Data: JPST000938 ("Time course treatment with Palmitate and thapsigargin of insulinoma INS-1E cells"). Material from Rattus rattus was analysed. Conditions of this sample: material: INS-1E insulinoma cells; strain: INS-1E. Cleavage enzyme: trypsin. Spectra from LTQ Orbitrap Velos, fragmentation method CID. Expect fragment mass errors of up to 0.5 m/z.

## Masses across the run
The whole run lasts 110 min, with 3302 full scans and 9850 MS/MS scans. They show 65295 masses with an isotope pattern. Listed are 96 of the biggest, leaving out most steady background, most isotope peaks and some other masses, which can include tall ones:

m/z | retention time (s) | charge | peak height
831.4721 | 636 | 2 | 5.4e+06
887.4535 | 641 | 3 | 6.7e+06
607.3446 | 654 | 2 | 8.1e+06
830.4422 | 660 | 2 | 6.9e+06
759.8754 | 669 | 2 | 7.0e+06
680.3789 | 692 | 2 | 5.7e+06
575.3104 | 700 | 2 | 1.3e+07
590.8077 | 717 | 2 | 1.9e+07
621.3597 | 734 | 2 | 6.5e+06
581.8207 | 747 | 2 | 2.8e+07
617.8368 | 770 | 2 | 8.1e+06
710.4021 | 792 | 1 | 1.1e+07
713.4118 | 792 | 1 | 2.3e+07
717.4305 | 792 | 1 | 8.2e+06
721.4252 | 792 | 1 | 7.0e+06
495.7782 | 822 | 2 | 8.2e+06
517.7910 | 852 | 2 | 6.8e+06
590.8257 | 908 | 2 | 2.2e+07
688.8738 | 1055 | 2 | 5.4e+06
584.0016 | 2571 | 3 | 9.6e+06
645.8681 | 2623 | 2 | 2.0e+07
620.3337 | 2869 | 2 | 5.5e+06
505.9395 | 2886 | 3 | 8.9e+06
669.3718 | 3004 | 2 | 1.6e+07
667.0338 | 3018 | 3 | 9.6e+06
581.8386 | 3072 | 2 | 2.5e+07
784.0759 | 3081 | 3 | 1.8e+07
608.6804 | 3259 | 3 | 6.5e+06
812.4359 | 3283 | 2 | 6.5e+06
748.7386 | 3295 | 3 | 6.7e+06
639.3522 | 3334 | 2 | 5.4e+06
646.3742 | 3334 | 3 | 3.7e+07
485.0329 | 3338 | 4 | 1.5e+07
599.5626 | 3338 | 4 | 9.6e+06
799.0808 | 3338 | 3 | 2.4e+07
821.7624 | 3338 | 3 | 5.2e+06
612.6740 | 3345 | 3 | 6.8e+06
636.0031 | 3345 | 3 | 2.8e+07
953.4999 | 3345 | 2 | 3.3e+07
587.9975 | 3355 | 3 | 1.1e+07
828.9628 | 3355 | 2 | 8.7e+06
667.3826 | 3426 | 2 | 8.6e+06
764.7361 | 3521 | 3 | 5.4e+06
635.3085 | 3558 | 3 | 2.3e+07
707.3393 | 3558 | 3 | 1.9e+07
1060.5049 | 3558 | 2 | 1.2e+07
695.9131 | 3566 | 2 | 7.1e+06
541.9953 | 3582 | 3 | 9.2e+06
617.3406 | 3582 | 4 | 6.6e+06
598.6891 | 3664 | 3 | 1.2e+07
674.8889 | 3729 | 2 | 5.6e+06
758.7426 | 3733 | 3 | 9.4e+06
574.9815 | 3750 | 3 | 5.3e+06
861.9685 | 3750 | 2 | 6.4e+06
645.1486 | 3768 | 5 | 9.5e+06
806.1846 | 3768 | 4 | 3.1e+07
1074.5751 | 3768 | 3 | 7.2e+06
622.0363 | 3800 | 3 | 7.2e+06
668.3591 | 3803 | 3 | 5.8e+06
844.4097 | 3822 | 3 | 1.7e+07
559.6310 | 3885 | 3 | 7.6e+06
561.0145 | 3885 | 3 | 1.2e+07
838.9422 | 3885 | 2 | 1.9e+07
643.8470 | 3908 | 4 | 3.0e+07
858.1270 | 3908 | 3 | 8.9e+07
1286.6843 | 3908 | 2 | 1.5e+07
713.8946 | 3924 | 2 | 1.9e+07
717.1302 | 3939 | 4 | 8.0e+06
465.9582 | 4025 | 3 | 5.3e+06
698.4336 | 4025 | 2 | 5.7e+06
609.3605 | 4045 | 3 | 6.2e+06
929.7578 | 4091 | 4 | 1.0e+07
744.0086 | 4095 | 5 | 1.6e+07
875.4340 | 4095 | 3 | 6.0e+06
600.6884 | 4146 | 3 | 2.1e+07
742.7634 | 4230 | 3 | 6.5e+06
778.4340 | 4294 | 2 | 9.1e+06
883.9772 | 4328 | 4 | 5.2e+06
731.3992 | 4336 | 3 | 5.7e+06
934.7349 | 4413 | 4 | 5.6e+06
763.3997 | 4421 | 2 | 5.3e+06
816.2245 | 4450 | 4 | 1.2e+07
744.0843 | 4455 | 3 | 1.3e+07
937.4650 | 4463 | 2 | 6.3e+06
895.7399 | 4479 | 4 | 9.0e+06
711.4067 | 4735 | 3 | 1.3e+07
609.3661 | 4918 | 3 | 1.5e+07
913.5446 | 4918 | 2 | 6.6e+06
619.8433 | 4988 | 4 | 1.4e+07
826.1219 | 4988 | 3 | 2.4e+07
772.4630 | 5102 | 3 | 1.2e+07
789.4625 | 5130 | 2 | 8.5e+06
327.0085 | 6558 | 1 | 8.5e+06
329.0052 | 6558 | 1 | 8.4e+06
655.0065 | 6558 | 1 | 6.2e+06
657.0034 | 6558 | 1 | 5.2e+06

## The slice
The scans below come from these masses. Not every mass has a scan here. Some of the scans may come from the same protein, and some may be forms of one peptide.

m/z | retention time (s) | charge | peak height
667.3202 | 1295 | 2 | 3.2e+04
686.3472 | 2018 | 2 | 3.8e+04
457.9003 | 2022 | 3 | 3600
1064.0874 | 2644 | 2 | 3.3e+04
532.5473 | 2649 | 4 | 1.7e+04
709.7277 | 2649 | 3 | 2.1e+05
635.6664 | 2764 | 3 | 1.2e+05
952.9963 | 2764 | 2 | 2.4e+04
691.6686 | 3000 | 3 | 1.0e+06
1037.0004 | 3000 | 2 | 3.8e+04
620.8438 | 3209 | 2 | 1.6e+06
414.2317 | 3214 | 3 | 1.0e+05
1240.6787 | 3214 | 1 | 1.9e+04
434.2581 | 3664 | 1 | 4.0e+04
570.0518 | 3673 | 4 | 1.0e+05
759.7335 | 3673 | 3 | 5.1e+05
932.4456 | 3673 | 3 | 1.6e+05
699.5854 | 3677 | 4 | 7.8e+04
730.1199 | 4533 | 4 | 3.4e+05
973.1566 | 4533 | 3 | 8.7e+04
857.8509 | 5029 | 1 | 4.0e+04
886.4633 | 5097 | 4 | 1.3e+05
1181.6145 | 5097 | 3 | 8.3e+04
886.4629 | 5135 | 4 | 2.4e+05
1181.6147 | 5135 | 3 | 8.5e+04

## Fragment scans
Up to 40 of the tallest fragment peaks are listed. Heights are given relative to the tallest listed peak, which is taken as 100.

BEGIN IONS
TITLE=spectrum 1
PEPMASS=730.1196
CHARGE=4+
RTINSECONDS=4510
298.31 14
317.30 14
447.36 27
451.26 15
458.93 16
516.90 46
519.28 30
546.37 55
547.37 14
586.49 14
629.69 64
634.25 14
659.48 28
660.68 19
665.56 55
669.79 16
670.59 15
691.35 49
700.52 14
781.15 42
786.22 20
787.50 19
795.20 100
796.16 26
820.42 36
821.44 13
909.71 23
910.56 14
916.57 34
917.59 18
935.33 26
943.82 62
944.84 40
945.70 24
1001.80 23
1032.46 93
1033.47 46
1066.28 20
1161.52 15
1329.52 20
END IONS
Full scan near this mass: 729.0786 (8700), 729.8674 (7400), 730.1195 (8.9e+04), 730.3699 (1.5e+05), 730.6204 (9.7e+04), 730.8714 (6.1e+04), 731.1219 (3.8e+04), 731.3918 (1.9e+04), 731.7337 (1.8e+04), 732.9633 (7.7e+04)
Proposed peptides:
1) [iTRAQ8plex]-AAVLQELATHLHPAEPDEGDSDAAR, 99%
Source protein: LRAT domain containing 2 (Lratd2, D3ZV96, Rattus norvegicus)
Peak assignments: 795.20 is b12++, 1032.46 is y10, 629.69 is b15+++, 943.82 is b15++, 665.56 is y13++, 546.37 is b3, 691.35 is y7, 516.90 is y10++, 1033.47 is y10 M+1, 820.42 is y8, 916.57 is b6, 519.28 is y5, 659.48 is b4, 447.36 is b2, 935.33 is y9, 1001.80 is y19++, 909.71 is y17++, 1329.52 is y13, 1066.28 is y20++, 786.22 is b12-H2O++, 787.50 is b5, 917.59 is b6 M+1, 669.79 is b10++, 458.93 is b6++, 1161.52 is y11, 586.49 is b14+++, 634.25 is y6, 317.30 is y3, 547.37 is b3 M+1, 821.44 is y8 M+1

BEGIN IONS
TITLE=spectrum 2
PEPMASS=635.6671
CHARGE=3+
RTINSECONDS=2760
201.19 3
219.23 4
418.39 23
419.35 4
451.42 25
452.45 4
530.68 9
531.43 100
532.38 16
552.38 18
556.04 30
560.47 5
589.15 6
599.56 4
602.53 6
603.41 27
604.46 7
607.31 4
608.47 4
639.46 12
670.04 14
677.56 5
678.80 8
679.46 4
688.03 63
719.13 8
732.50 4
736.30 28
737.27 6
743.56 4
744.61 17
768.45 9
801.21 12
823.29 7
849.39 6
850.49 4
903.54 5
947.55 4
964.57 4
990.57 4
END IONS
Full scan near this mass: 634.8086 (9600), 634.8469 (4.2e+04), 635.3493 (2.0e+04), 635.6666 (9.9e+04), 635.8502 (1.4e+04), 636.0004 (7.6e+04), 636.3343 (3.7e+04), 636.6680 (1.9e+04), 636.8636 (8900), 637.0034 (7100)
Proposed peptides:
1) [iTRAQ8plex]-IIPDC[Carbamidomethyl]SM[Oxidation]ESTK[iTRAQ8plex], 99%
Source protein: Upstream stimulatory factor 1 (Usf1, Q5HZX6, Rattus norvegicus)
Peak assignments: 531.43 is b2, 688.03 is y9++, 451.42 is y1, 418.39 is b1, 552.38 is y2, 744.61 is y10++, 532.38 is b2 M+1, 639.46 is y3, 768.45 is y4, 719.13 is b10-H2O++, 678.80 is y9-H2O++, 677.56 is b9++, 903.54 is b5, 560.47 is b7-H2O++, 743.56 is b4, 419.35 is b1 M+1, 990.57 is b6

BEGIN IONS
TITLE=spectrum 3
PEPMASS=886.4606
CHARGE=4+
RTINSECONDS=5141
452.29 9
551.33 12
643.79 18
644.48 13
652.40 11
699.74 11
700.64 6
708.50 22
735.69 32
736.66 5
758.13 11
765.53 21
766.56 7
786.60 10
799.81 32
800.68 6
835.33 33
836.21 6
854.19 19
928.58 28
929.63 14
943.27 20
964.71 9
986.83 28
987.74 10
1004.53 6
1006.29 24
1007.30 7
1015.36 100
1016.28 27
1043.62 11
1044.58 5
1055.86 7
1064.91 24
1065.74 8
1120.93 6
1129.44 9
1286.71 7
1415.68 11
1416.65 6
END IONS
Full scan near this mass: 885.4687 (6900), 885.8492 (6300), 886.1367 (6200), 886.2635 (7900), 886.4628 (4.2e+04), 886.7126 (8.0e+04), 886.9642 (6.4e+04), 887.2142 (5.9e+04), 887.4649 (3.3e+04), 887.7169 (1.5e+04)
Proposed peptides:
1) [iTRAQ8plex]-M[Oxidation]VTLYDNEEVGSESAQGAQSLLTELILRR, 99%
Source protein: Aspartyl aminopeptidase (Dnpep, A6JW17, Rattus norvegicus)
Peak assignments: 1015.36 is y19++, 835.33 is y15++, 799.81 is y14++, 735.69 is y13++, 986.83 is y18++, 928.58 is b5, 1006.29 is y19-H2O++, 1064.91 is y20++, 708.50 is b9++, 765.53 is b4, 943.27 is y17++, 929.63 is b5 M+1, 551.33 is b2, 758.13 is b10++, 1415.68 is b9, 652.40 is b3, 1043.62 is b6, 786.60 is b11++, 452.29 is b1, 964.71 is b15-H2O++ or y26+++, 1129.44 is y21++, 1286.71 is b8, 766.56 is b4 M+1, 1055.86 is y20-H2O++, 1416.65 is b9 M+1, 1044.58 is b6 M+1

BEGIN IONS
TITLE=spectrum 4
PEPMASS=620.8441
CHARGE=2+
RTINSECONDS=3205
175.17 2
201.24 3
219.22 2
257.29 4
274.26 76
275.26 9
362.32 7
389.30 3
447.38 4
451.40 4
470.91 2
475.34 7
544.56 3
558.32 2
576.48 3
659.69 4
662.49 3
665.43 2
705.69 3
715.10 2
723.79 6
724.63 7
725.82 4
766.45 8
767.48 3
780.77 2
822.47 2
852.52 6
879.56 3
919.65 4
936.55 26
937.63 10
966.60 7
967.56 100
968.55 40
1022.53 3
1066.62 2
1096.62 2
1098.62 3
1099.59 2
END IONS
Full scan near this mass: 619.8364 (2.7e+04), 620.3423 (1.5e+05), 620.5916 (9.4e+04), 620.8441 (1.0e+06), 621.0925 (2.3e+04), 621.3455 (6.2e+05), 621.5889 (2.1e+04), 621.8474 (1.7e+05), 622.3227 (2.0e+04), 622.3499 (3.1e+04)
Proposed peptides:
1) [iTRAQ8plex]-GITFEDVR, 99%
Source protein: Medium-chain specific acyl-CoA dehydrogenase, mitochondrial (Acadm, P08503, Rattus norvegicus)
Peak assignments: 967.56 is b6, 274.26 is y2, 968.55 is b6 M+1, 766.45 is y6, 362.32 is b1, 475.34 is b2, 852.52 is b5, 447.38 is a2, 257.29 is y2-NH3, 576.48 is b3, 767.48 is y6 M+1, 879.56 is y7, 389.30 is y3, 665.43 is y5, 1066.62 is b7, 175.17 is y1, 558.32 is b3-H2O

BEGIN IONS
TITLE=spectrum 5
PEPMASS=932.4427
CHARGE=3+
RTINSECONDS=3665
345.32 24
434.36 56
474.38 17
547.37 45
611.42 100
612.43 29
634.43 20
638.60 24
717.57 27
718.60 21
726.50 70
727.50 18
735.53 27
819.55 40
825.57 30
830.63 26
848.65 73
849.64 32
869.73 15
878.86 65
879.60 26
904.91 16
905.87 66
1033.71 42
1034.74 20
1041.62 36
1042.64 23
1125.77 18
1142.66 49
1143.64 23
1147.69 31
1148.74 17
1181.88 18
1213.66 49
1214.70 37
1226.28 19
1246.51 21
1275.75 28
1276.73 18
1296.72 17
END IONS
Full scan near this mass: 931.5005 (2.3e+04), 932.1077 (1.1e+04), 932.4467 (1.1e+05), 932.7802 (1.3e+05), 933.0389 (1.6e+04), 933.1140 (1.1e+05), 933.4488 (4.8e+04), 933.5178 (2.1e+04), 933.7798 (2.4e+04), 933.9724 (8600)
Proposed peptides:
1) [iTRAQ8plex]-EISTLANNQC[Carbamidomethyl]M[Oxidation]ATESVDHELGR, 99%
Source protein: Euchromatic histone lysine methyltransferase 1 (Ehmt1, A0A8I6AB09, Rattus norvegicus)
Peak assignments: 611.42 is y5, 848.65 is b5, 726.50 is y6, 434.36 is b1, 1142.66 is y10, 1213.66 is y11, 547.37 is b2, 1033.71 is b7, 1214.70 is y11 M+1, 1041.62 is y9, 849.64 is b5 M+1, 1147.69 is b8, 825.57 is y7, 612.43 is y5 M+1, 1275.75 is b9, 717.57 is b4-H2O, 735.53 is b4, 830.63 is b5-H2O, 345.32 is y3, 638.60 is b9++, 1143.64 is y10 M+1, 1042.64 is y9 M+1, 634.43 is b3, 1034.74 is b7 M+1, 1226.28 is b19++, 1181.88 is y21++, 727.50 is y6 M+1, 1276.73 is b9 M+1, 474.38 is y4, 1148.74 is b8 M+1

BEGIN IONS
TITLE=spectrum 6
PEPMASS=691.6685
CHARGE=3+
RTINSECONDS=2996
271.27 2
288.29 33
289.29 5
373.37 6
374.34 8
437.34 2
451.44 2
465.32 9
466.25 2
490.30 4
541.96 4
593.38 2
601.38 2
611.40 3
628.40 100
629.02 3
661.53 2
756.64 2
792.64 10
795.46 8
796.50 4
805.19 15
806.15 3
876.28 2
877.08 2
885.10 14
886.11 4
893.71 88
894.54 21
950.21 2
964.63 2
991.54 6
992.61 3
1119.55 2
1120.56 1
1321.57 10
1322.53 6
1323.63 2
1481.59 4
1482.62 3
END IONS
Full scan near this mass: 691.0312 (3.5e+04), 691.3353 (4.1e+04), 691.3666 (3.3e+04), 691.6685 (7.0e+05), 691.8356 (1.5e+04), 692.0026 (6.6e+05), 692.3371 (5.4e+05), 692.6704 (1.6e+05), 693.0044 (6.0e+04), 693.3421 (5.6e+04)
Proposed peptides:
1) [iTRAQ8plex]-C[Carbamidomethyl]PGGLSDSSRFDSDLR, 99%
Source protein: Ankyrin repeat domain 13a (Ankrd13a, A0A8I5ZL63, Rattus norvegicus)
Peak assignments: 893.71 is b14++, 288.29 is y2, 805.19 is y15++, 792.64 is b12++, 1321.57 is b10, 465.32 is b1, 1322.53 is b10 M+1, 991.54 is b7, 541.96 is y9++, 490.30 is y4, 992.61 is b7 M+1, 271.27 is y2-NH3, 437.34 is a1, 466.25 is b1 M+1

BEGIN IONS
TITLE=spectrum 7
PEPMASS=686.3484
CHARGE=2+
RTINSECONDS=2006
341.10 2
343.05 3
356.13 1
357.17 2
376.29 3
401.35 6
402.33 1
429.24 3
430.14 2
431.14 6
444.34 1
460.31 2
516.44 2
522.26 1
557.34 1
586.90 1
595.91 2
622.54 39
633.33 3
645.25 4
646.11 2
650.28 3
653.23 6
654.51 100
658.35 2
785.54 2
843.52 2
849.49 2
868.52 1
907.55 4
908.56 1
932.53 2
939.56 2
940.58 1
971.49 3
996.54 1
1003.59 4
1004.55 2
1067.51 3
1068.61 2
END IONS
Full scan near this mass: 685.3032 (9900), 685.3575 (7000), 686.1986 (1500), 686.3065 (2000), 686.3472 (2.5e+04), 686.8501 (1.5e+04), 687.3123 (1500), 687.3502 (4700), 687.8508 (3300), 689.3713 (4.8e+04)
Proposed peptides:
1) [iTRAQ8plex]-AM[Oxidation]GM[Oxidation]EDILR, 90%
Source protein: LisH domain-containing protein ARMC9 (Armc9, A1A5P5, Rattus norvegicus)
Peak assignments: 401.35 is y3, 645.25 is y5, 1067.51 is b7-NH3, 376.29 is b1, 971.49 is b6, 1068.61 is b7-NH3 M+1, 646.11 is y5 M+1, 402.33 is y3 M+1

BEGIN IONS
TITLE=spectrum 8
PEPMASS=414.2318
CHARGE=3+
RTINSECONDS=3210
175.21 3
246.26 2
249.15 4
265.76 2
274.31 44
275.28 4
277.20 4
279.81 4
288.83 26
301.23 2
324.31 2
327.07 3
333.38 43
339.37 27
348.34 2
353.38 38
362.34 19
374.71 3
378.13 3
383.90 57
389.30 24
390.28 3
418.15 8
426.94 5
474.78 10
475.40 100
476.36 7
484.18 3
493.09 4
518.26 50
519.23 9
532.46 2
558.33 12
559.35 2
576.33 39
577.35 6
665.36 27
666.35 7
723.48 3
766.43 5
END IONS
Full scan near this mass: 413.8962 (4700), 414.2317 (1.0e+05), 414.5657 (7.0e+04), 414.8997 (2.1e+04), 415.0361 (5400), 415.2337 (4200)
The same neutral mass as scan 4, at another charge and at about the same time. The peaks in common include scan 4's b1, b2, b3, y1, y2, y3, y5 and y6.
Proposed peptides:
1) [iTRAQ8plex]-GITFEDVR, 99%
Source protein: Medium-chain specific acyl-CoA dehydrogenase, mitochondrial (Acadm, P08503, Rattus norvegicus)
Peak assignments: 475.40 is b2, 383.90 is y6++, 518.26 is y4, 274.31 is y2, 333.38 is y5++, 576.33 is b3, 353.38 is b4-H2O++, 665.36 is y5, 288.83 is b3++, 389.30 is y3, 362.34 is b1, 558.33 is b3-H2O, 519.23 is y4 M+1, 666.35 is y5 M+1, 476.36 is b2 M+1, 577.35 is b3 M+1, 426.94 is b5++, 766.43 is y6, 723.48 is b4, 374.71 is y6-H2O++, 175.21 is y1, 390.28 is y3 M+1, 559.35 is b3-H2O M+1

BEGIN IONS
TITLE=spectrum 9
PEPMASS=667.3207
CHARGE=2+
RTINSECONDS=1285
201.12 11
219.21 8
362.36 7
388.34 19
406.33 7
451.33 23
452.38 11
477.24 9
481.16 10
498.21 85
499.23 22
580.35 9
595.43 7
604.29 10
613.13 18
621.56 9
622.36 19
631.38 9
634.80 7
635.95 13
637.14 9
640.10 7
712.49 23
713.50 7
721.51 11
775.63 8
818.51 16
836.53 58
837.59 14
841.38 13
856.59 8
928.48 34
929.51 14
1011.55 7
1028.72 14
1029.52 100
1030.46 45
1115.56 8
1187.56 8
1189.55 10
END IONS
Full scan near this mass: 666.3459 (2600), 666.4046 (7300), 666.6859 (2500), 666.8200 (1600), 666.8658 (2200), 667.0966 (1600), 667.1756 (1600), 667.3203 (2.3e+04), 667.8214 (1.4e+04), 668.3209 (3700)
Proposed peptides:
1) [iTRAQ8plex]-TSEVN[Deamidated]C[Carbamidomethyl]YR, 99%
Source protein: CCHC-type zinc finger nucleic acid binding protein (Cnbp, P62634, Rattus norvegicus)
Peak assignments: 498.21 is y3, 836.53 is b5, 928.48 is y7, 712.49 is y5, 499.23 is y3 M+1, 622.36 is b3, 818.51 is b5-H2O, 929.51 is y7 M+1, 837.59 is b5 M+1, 841.38 is y6, 721.51 is b4, 604.29 is b3-H2O, 481.16 is y3-NH3, 595.43 is y4-H2O, 406.33 is b1, 713.50 is y5 M+1

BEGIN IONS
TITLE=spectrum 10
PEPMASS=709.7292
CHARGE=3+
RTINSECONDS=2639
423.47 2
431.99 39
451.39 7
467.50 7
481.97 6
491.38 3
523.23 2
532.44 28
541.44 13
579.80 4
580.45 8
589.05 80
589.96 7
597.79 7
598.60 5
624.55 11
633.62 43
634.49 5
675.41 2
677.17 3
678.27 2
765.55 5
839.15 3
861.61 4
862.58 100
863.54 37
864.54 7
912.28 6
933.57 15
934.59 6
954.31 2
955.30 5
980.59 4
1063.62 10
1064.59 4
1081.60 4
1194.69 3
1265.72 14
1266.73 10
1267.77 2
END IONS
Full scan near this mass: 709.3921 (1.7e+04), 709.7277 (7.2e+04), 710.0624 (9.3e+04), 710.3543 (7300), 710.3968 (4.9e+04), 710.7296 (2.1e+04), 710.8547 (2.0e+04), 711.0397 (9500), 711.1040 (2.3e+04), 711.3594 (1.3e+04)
Proposed peptides:
1) [iTRAQ8plex]-ADTTSTVTLAPGQEK[iTRAQ8plex], 99%
Source protein: Euchromatic histone lysine methyltransferase 1 (Ehmt1, A0A8I6AB09, Rattus norvegicus)
Peak assignments: 862.58 is y5, 589.05 is b9-H2O++, 633.62 is b10++, 431.99 is y5++, 863.54 is y5 M+1, 532.44 is b8-H2O++, 933.57 is y6, 1265.72 is b10, 541.44 is b8++, 1266.73 is b10 M+1, 1063.62 is b8-H2O, 580.45 is y2, 467.50 is y6++, 451.39 is y1, 481.97 is b7-H2O++, 934.59 is y6 M+1, 765.55 is y4, 980.59 is b7, 1081.60 is b8, 1064.59 is b8-H2O M+1, 1194.69 is b9, 839.15 is b14++, 491.38 is b2, 675.41 is b4-H2O

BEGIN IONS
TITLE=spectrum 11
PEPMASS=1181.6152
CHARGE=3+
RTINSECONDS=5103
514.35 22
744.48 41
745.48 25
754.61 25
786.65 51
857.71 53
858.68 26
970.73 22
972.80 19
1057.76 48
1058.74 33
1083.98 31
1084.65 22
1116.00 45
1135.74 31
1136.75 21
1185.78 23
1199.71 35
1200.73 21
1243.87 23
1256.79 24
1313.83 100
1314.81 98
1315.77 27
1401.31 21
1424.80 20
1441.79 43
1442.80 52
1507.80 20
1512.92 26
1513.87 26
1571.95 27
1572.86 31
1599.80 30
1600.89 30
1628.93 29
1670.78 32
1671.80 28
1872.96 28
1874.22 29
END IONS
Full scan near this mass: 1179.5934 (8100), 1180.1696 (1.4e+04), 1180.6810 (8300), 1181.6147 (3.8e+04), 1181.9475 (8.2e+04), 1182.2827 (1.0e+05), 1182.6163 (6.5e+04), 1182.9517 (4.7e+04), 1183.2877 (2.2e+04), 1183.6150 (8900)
Proposed peptides:
1) [iTRAQ8plex]-RM[Oxidation]VTLYDNEEVGSESAQGAQSLLTELILR, 99%
Source protein: Aspartyl aminopeptidase (Dnpep, A6JW17, Rattus norvegicus)
Peak assignments: 1313.83 is y12, 1314.81 is y12 M+1, 857.71 is y7, 1442.80 is b9, 786.65 is b10++, 1057.76 is y9, 1116.00 is y21++ or b17++, 1441.79 is y13, 744.48 is y6, 1199.71 is b7, 1058.74 is y9 M+1, 1670.78 is b11, 1600.89 is y15 M+1, 1599.80 is y15, 1872.96 is y18, 1671.80 is b11 M+1, 1571.95 is b26++ or b10, 858.68 is y7 M+1, 1512.92 is y14, 1513.87 is y14 M+1, 745.48 is y6 M+1, 1256.79 is y11, 1185.78 is y10, 1243.87 is b20++, 1084.65 is b6, 970.73 is y8, 514.35 is y4, 1200.73 is b7 M+1, 1424.80 is b9-H2O or y13-NH3, 972.80 is b14++

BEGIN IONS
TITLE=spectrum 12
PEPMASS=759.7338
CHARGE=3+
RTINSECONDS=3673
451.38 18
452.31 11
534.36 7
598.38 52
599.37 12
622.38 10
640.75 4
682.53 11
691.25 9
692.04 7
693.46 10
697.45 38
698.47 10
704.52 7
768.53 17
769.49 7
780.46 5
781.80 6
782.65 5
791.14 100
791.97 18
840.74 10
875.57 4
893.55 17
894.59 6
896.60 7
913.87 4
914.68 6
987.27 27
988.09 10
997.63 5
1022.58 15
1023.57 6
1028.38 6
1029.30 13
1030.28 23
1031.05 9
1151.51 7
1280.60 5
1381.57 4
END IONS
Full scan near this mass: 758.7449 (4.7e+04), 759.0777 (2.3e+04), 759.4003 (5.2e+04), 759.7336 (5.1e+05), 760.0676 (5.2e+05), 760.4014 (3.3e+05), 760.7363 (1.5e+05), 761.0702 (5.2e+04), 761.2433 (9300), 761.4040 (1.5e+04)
Proposed peptides:
1) [iTRAQ8plex]-M[Oxidation]GIASIEEETQAVM[Oxidation]K[iTRAQ8plex], 99%
Source protein: RCR-type E3 ubiquitin transferase (Mycbp2, A0A8I6A2N3, Rattus norvegicus)
Peak assignments: 791.14 is b12++, 598.38 is y2, 697.45 is y3, 451.38 is y1, 893.55 is b6, 768.53 is y4, 1022.58 is b7, 599.37 is y2 M+1, 682.53 is b10-H2O++, 698.47 is y3 M+1, 693.46 is b4, 840.74 is b13++, 622.38 is b3, 691.25 is b10++, 1151.51 is b8, 896.60 is y5, 769.49 is y4 M+1, 894.59 is b6 M+1, 1023.57 is b7 M+1, 997.63 is y6, 1280.60 is b9, 780.46 is b5, 875.57 is b6-H2O, 1381.57 is b10, 640.75 is b9++

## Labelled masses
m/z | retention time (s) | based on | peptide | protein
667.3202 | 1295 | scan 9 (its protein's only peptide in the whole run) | [iTRAQ8plex]-TSEVN[Deamidated]C[Carbamidomethyl]YR | Cnbp (rests on one peptide)
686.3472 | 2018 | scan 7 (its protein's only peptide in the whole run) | [iTRAQ8plex]-AM[Oxidation]GM[Oxidation]EDILR | Armc9 (rests on one peptide)
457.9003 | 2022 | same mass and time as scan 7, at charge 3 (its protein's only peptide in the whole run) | [iTRAQ8plex]-AM[Oxidation]GM[Oxidation]EDILR | Armc9 (rests on one peptide)
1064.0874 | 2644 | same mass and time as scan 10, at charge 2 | [iTRAQ8plex]-ADTTSTVTLAPGQEK[iTRAQ8plex] | Ehmt1
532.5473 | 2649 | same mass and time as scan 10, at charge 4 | [iTRAQ8plex]-ADTTSTVTLAPGQEK[iTRAQ8plex] | Ehmt1
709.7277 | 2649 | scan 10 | [iTRAQ8plex]-ADTTSTVTLAPGQEK[iTRAQ8plex] | Ehmt1
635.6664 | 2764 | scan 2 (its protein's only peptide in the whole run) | [iTRAQ8plex]-IIPDC[Carbamidomethyl]SM[Oxidation]ESTK[iTRAQ8plex] | Usf1 (rests on one peptide)
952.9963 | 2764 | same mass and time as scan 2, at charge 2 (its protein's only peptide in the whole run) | [iTRAQ8plex]-IIPDC[Carbamidomethyl]SM[Oxidation]ESTK[iTRAQ8plex] | Usf1 (rests on one peptide)
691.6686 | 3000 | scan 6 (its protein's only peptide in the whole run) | [iTRAQ8plex]-C[Carbamidomethyl]PGGLSDSSRFDSDLR | Ankrd13a (rests on one peptide)
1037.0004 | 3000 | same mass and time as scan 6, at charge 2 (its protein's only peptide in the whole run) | [iTRAQ8plex]-C[Carbamidomethyl]PGGLSDSSRFDSDLR | Ankrd13a (rests on one peptide)
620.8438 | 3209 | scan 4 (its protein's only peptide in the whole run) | [iTRAQ8plex]-GITFEDVR | Acadm (rests on one peptide)
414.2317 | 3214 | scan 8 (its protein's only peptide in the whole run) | [iTRAQ8plex]-GITFEDVR | Acadm (rests on one peptide)
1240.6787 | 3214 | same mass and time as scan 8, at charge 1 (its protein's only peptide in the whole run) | [iTRAQ8plex]-GITFEDVR | Acadm (rests on one peptide)
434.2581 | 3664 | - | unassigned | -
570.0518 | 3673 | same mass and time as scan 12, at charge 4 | [iTRAQ8plex]-M[Oxidation]GIASIEEETQAVM[Oxidation]K[iTRAQ8plex] | Mycbp2
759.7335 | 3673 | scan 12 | [iTRAQ8plex]-M[Oxidation]GIASIEEETQAVM[Oxidation]K[iTRAQ8plex] | Mycbp2
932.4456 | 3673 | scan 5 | [iTRAQ8plex]-EISTLANNQC[Carbamidomethyl]M[Oxidation]ATESVDHELGR | Ehmt1
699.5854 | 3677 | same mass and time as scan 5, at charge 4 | [iTRAQ8plex]-EISTLANNQC[Carbamidomethyl]M[Oxidation]ATESVDHELGR | Ehmt1
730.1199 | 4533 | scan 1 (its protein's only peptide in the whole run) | [iTRAQ8plex]-AAVLQELATHLHPAEPDEGDSDAAR | Lratd2 (rests on one peptide)
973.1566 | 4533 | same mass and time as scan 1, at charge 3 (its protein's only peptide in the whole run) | [iTRAQ8plex]-AAVLQELATHLHPAEPDEGDSDAAR | Lratd2 (rests on one peptide)
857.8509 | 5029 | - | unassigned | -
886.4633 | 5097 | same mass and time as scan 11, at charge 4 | [iTRAQ8plex]-RM[Oxidation]VTLYDNEEVGSESAQGAQSLLTELILR | Dnpep
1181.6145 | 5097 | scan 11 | [iTRAQ8plex]-RM[Oxidation]VTLYDNEEVGSESAQGAQSLLTELILR | Dnpep
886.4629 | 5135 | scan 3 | [iTRAQ8plex]-M[Oxidation]VTLYDNEEVGSESAQGAQSLLTELILRR | Dnpep
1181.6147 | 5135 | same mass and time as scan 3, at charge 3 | [iTRAQ8plex]-M[Oxidation]VTLYDNEEVGSESAQGAQSLLTELILRR | Dnpep

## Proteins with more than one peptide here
- Scans 3 and 11: 2 peptides of Aspartyl aminopeptidase (Dnpep, A6JW17, Rattus norvegicus). These scans cover residues 298-327 of its 480 residues.
- Scans 5 and 10: 2 peptides of Euchromatic histone lysine methyltransferase 1 (Ehmt1, A0A8I6AB09, Rattus norvegicus). These scans cover residues 661-682 and 775-789 of its 1426 residues.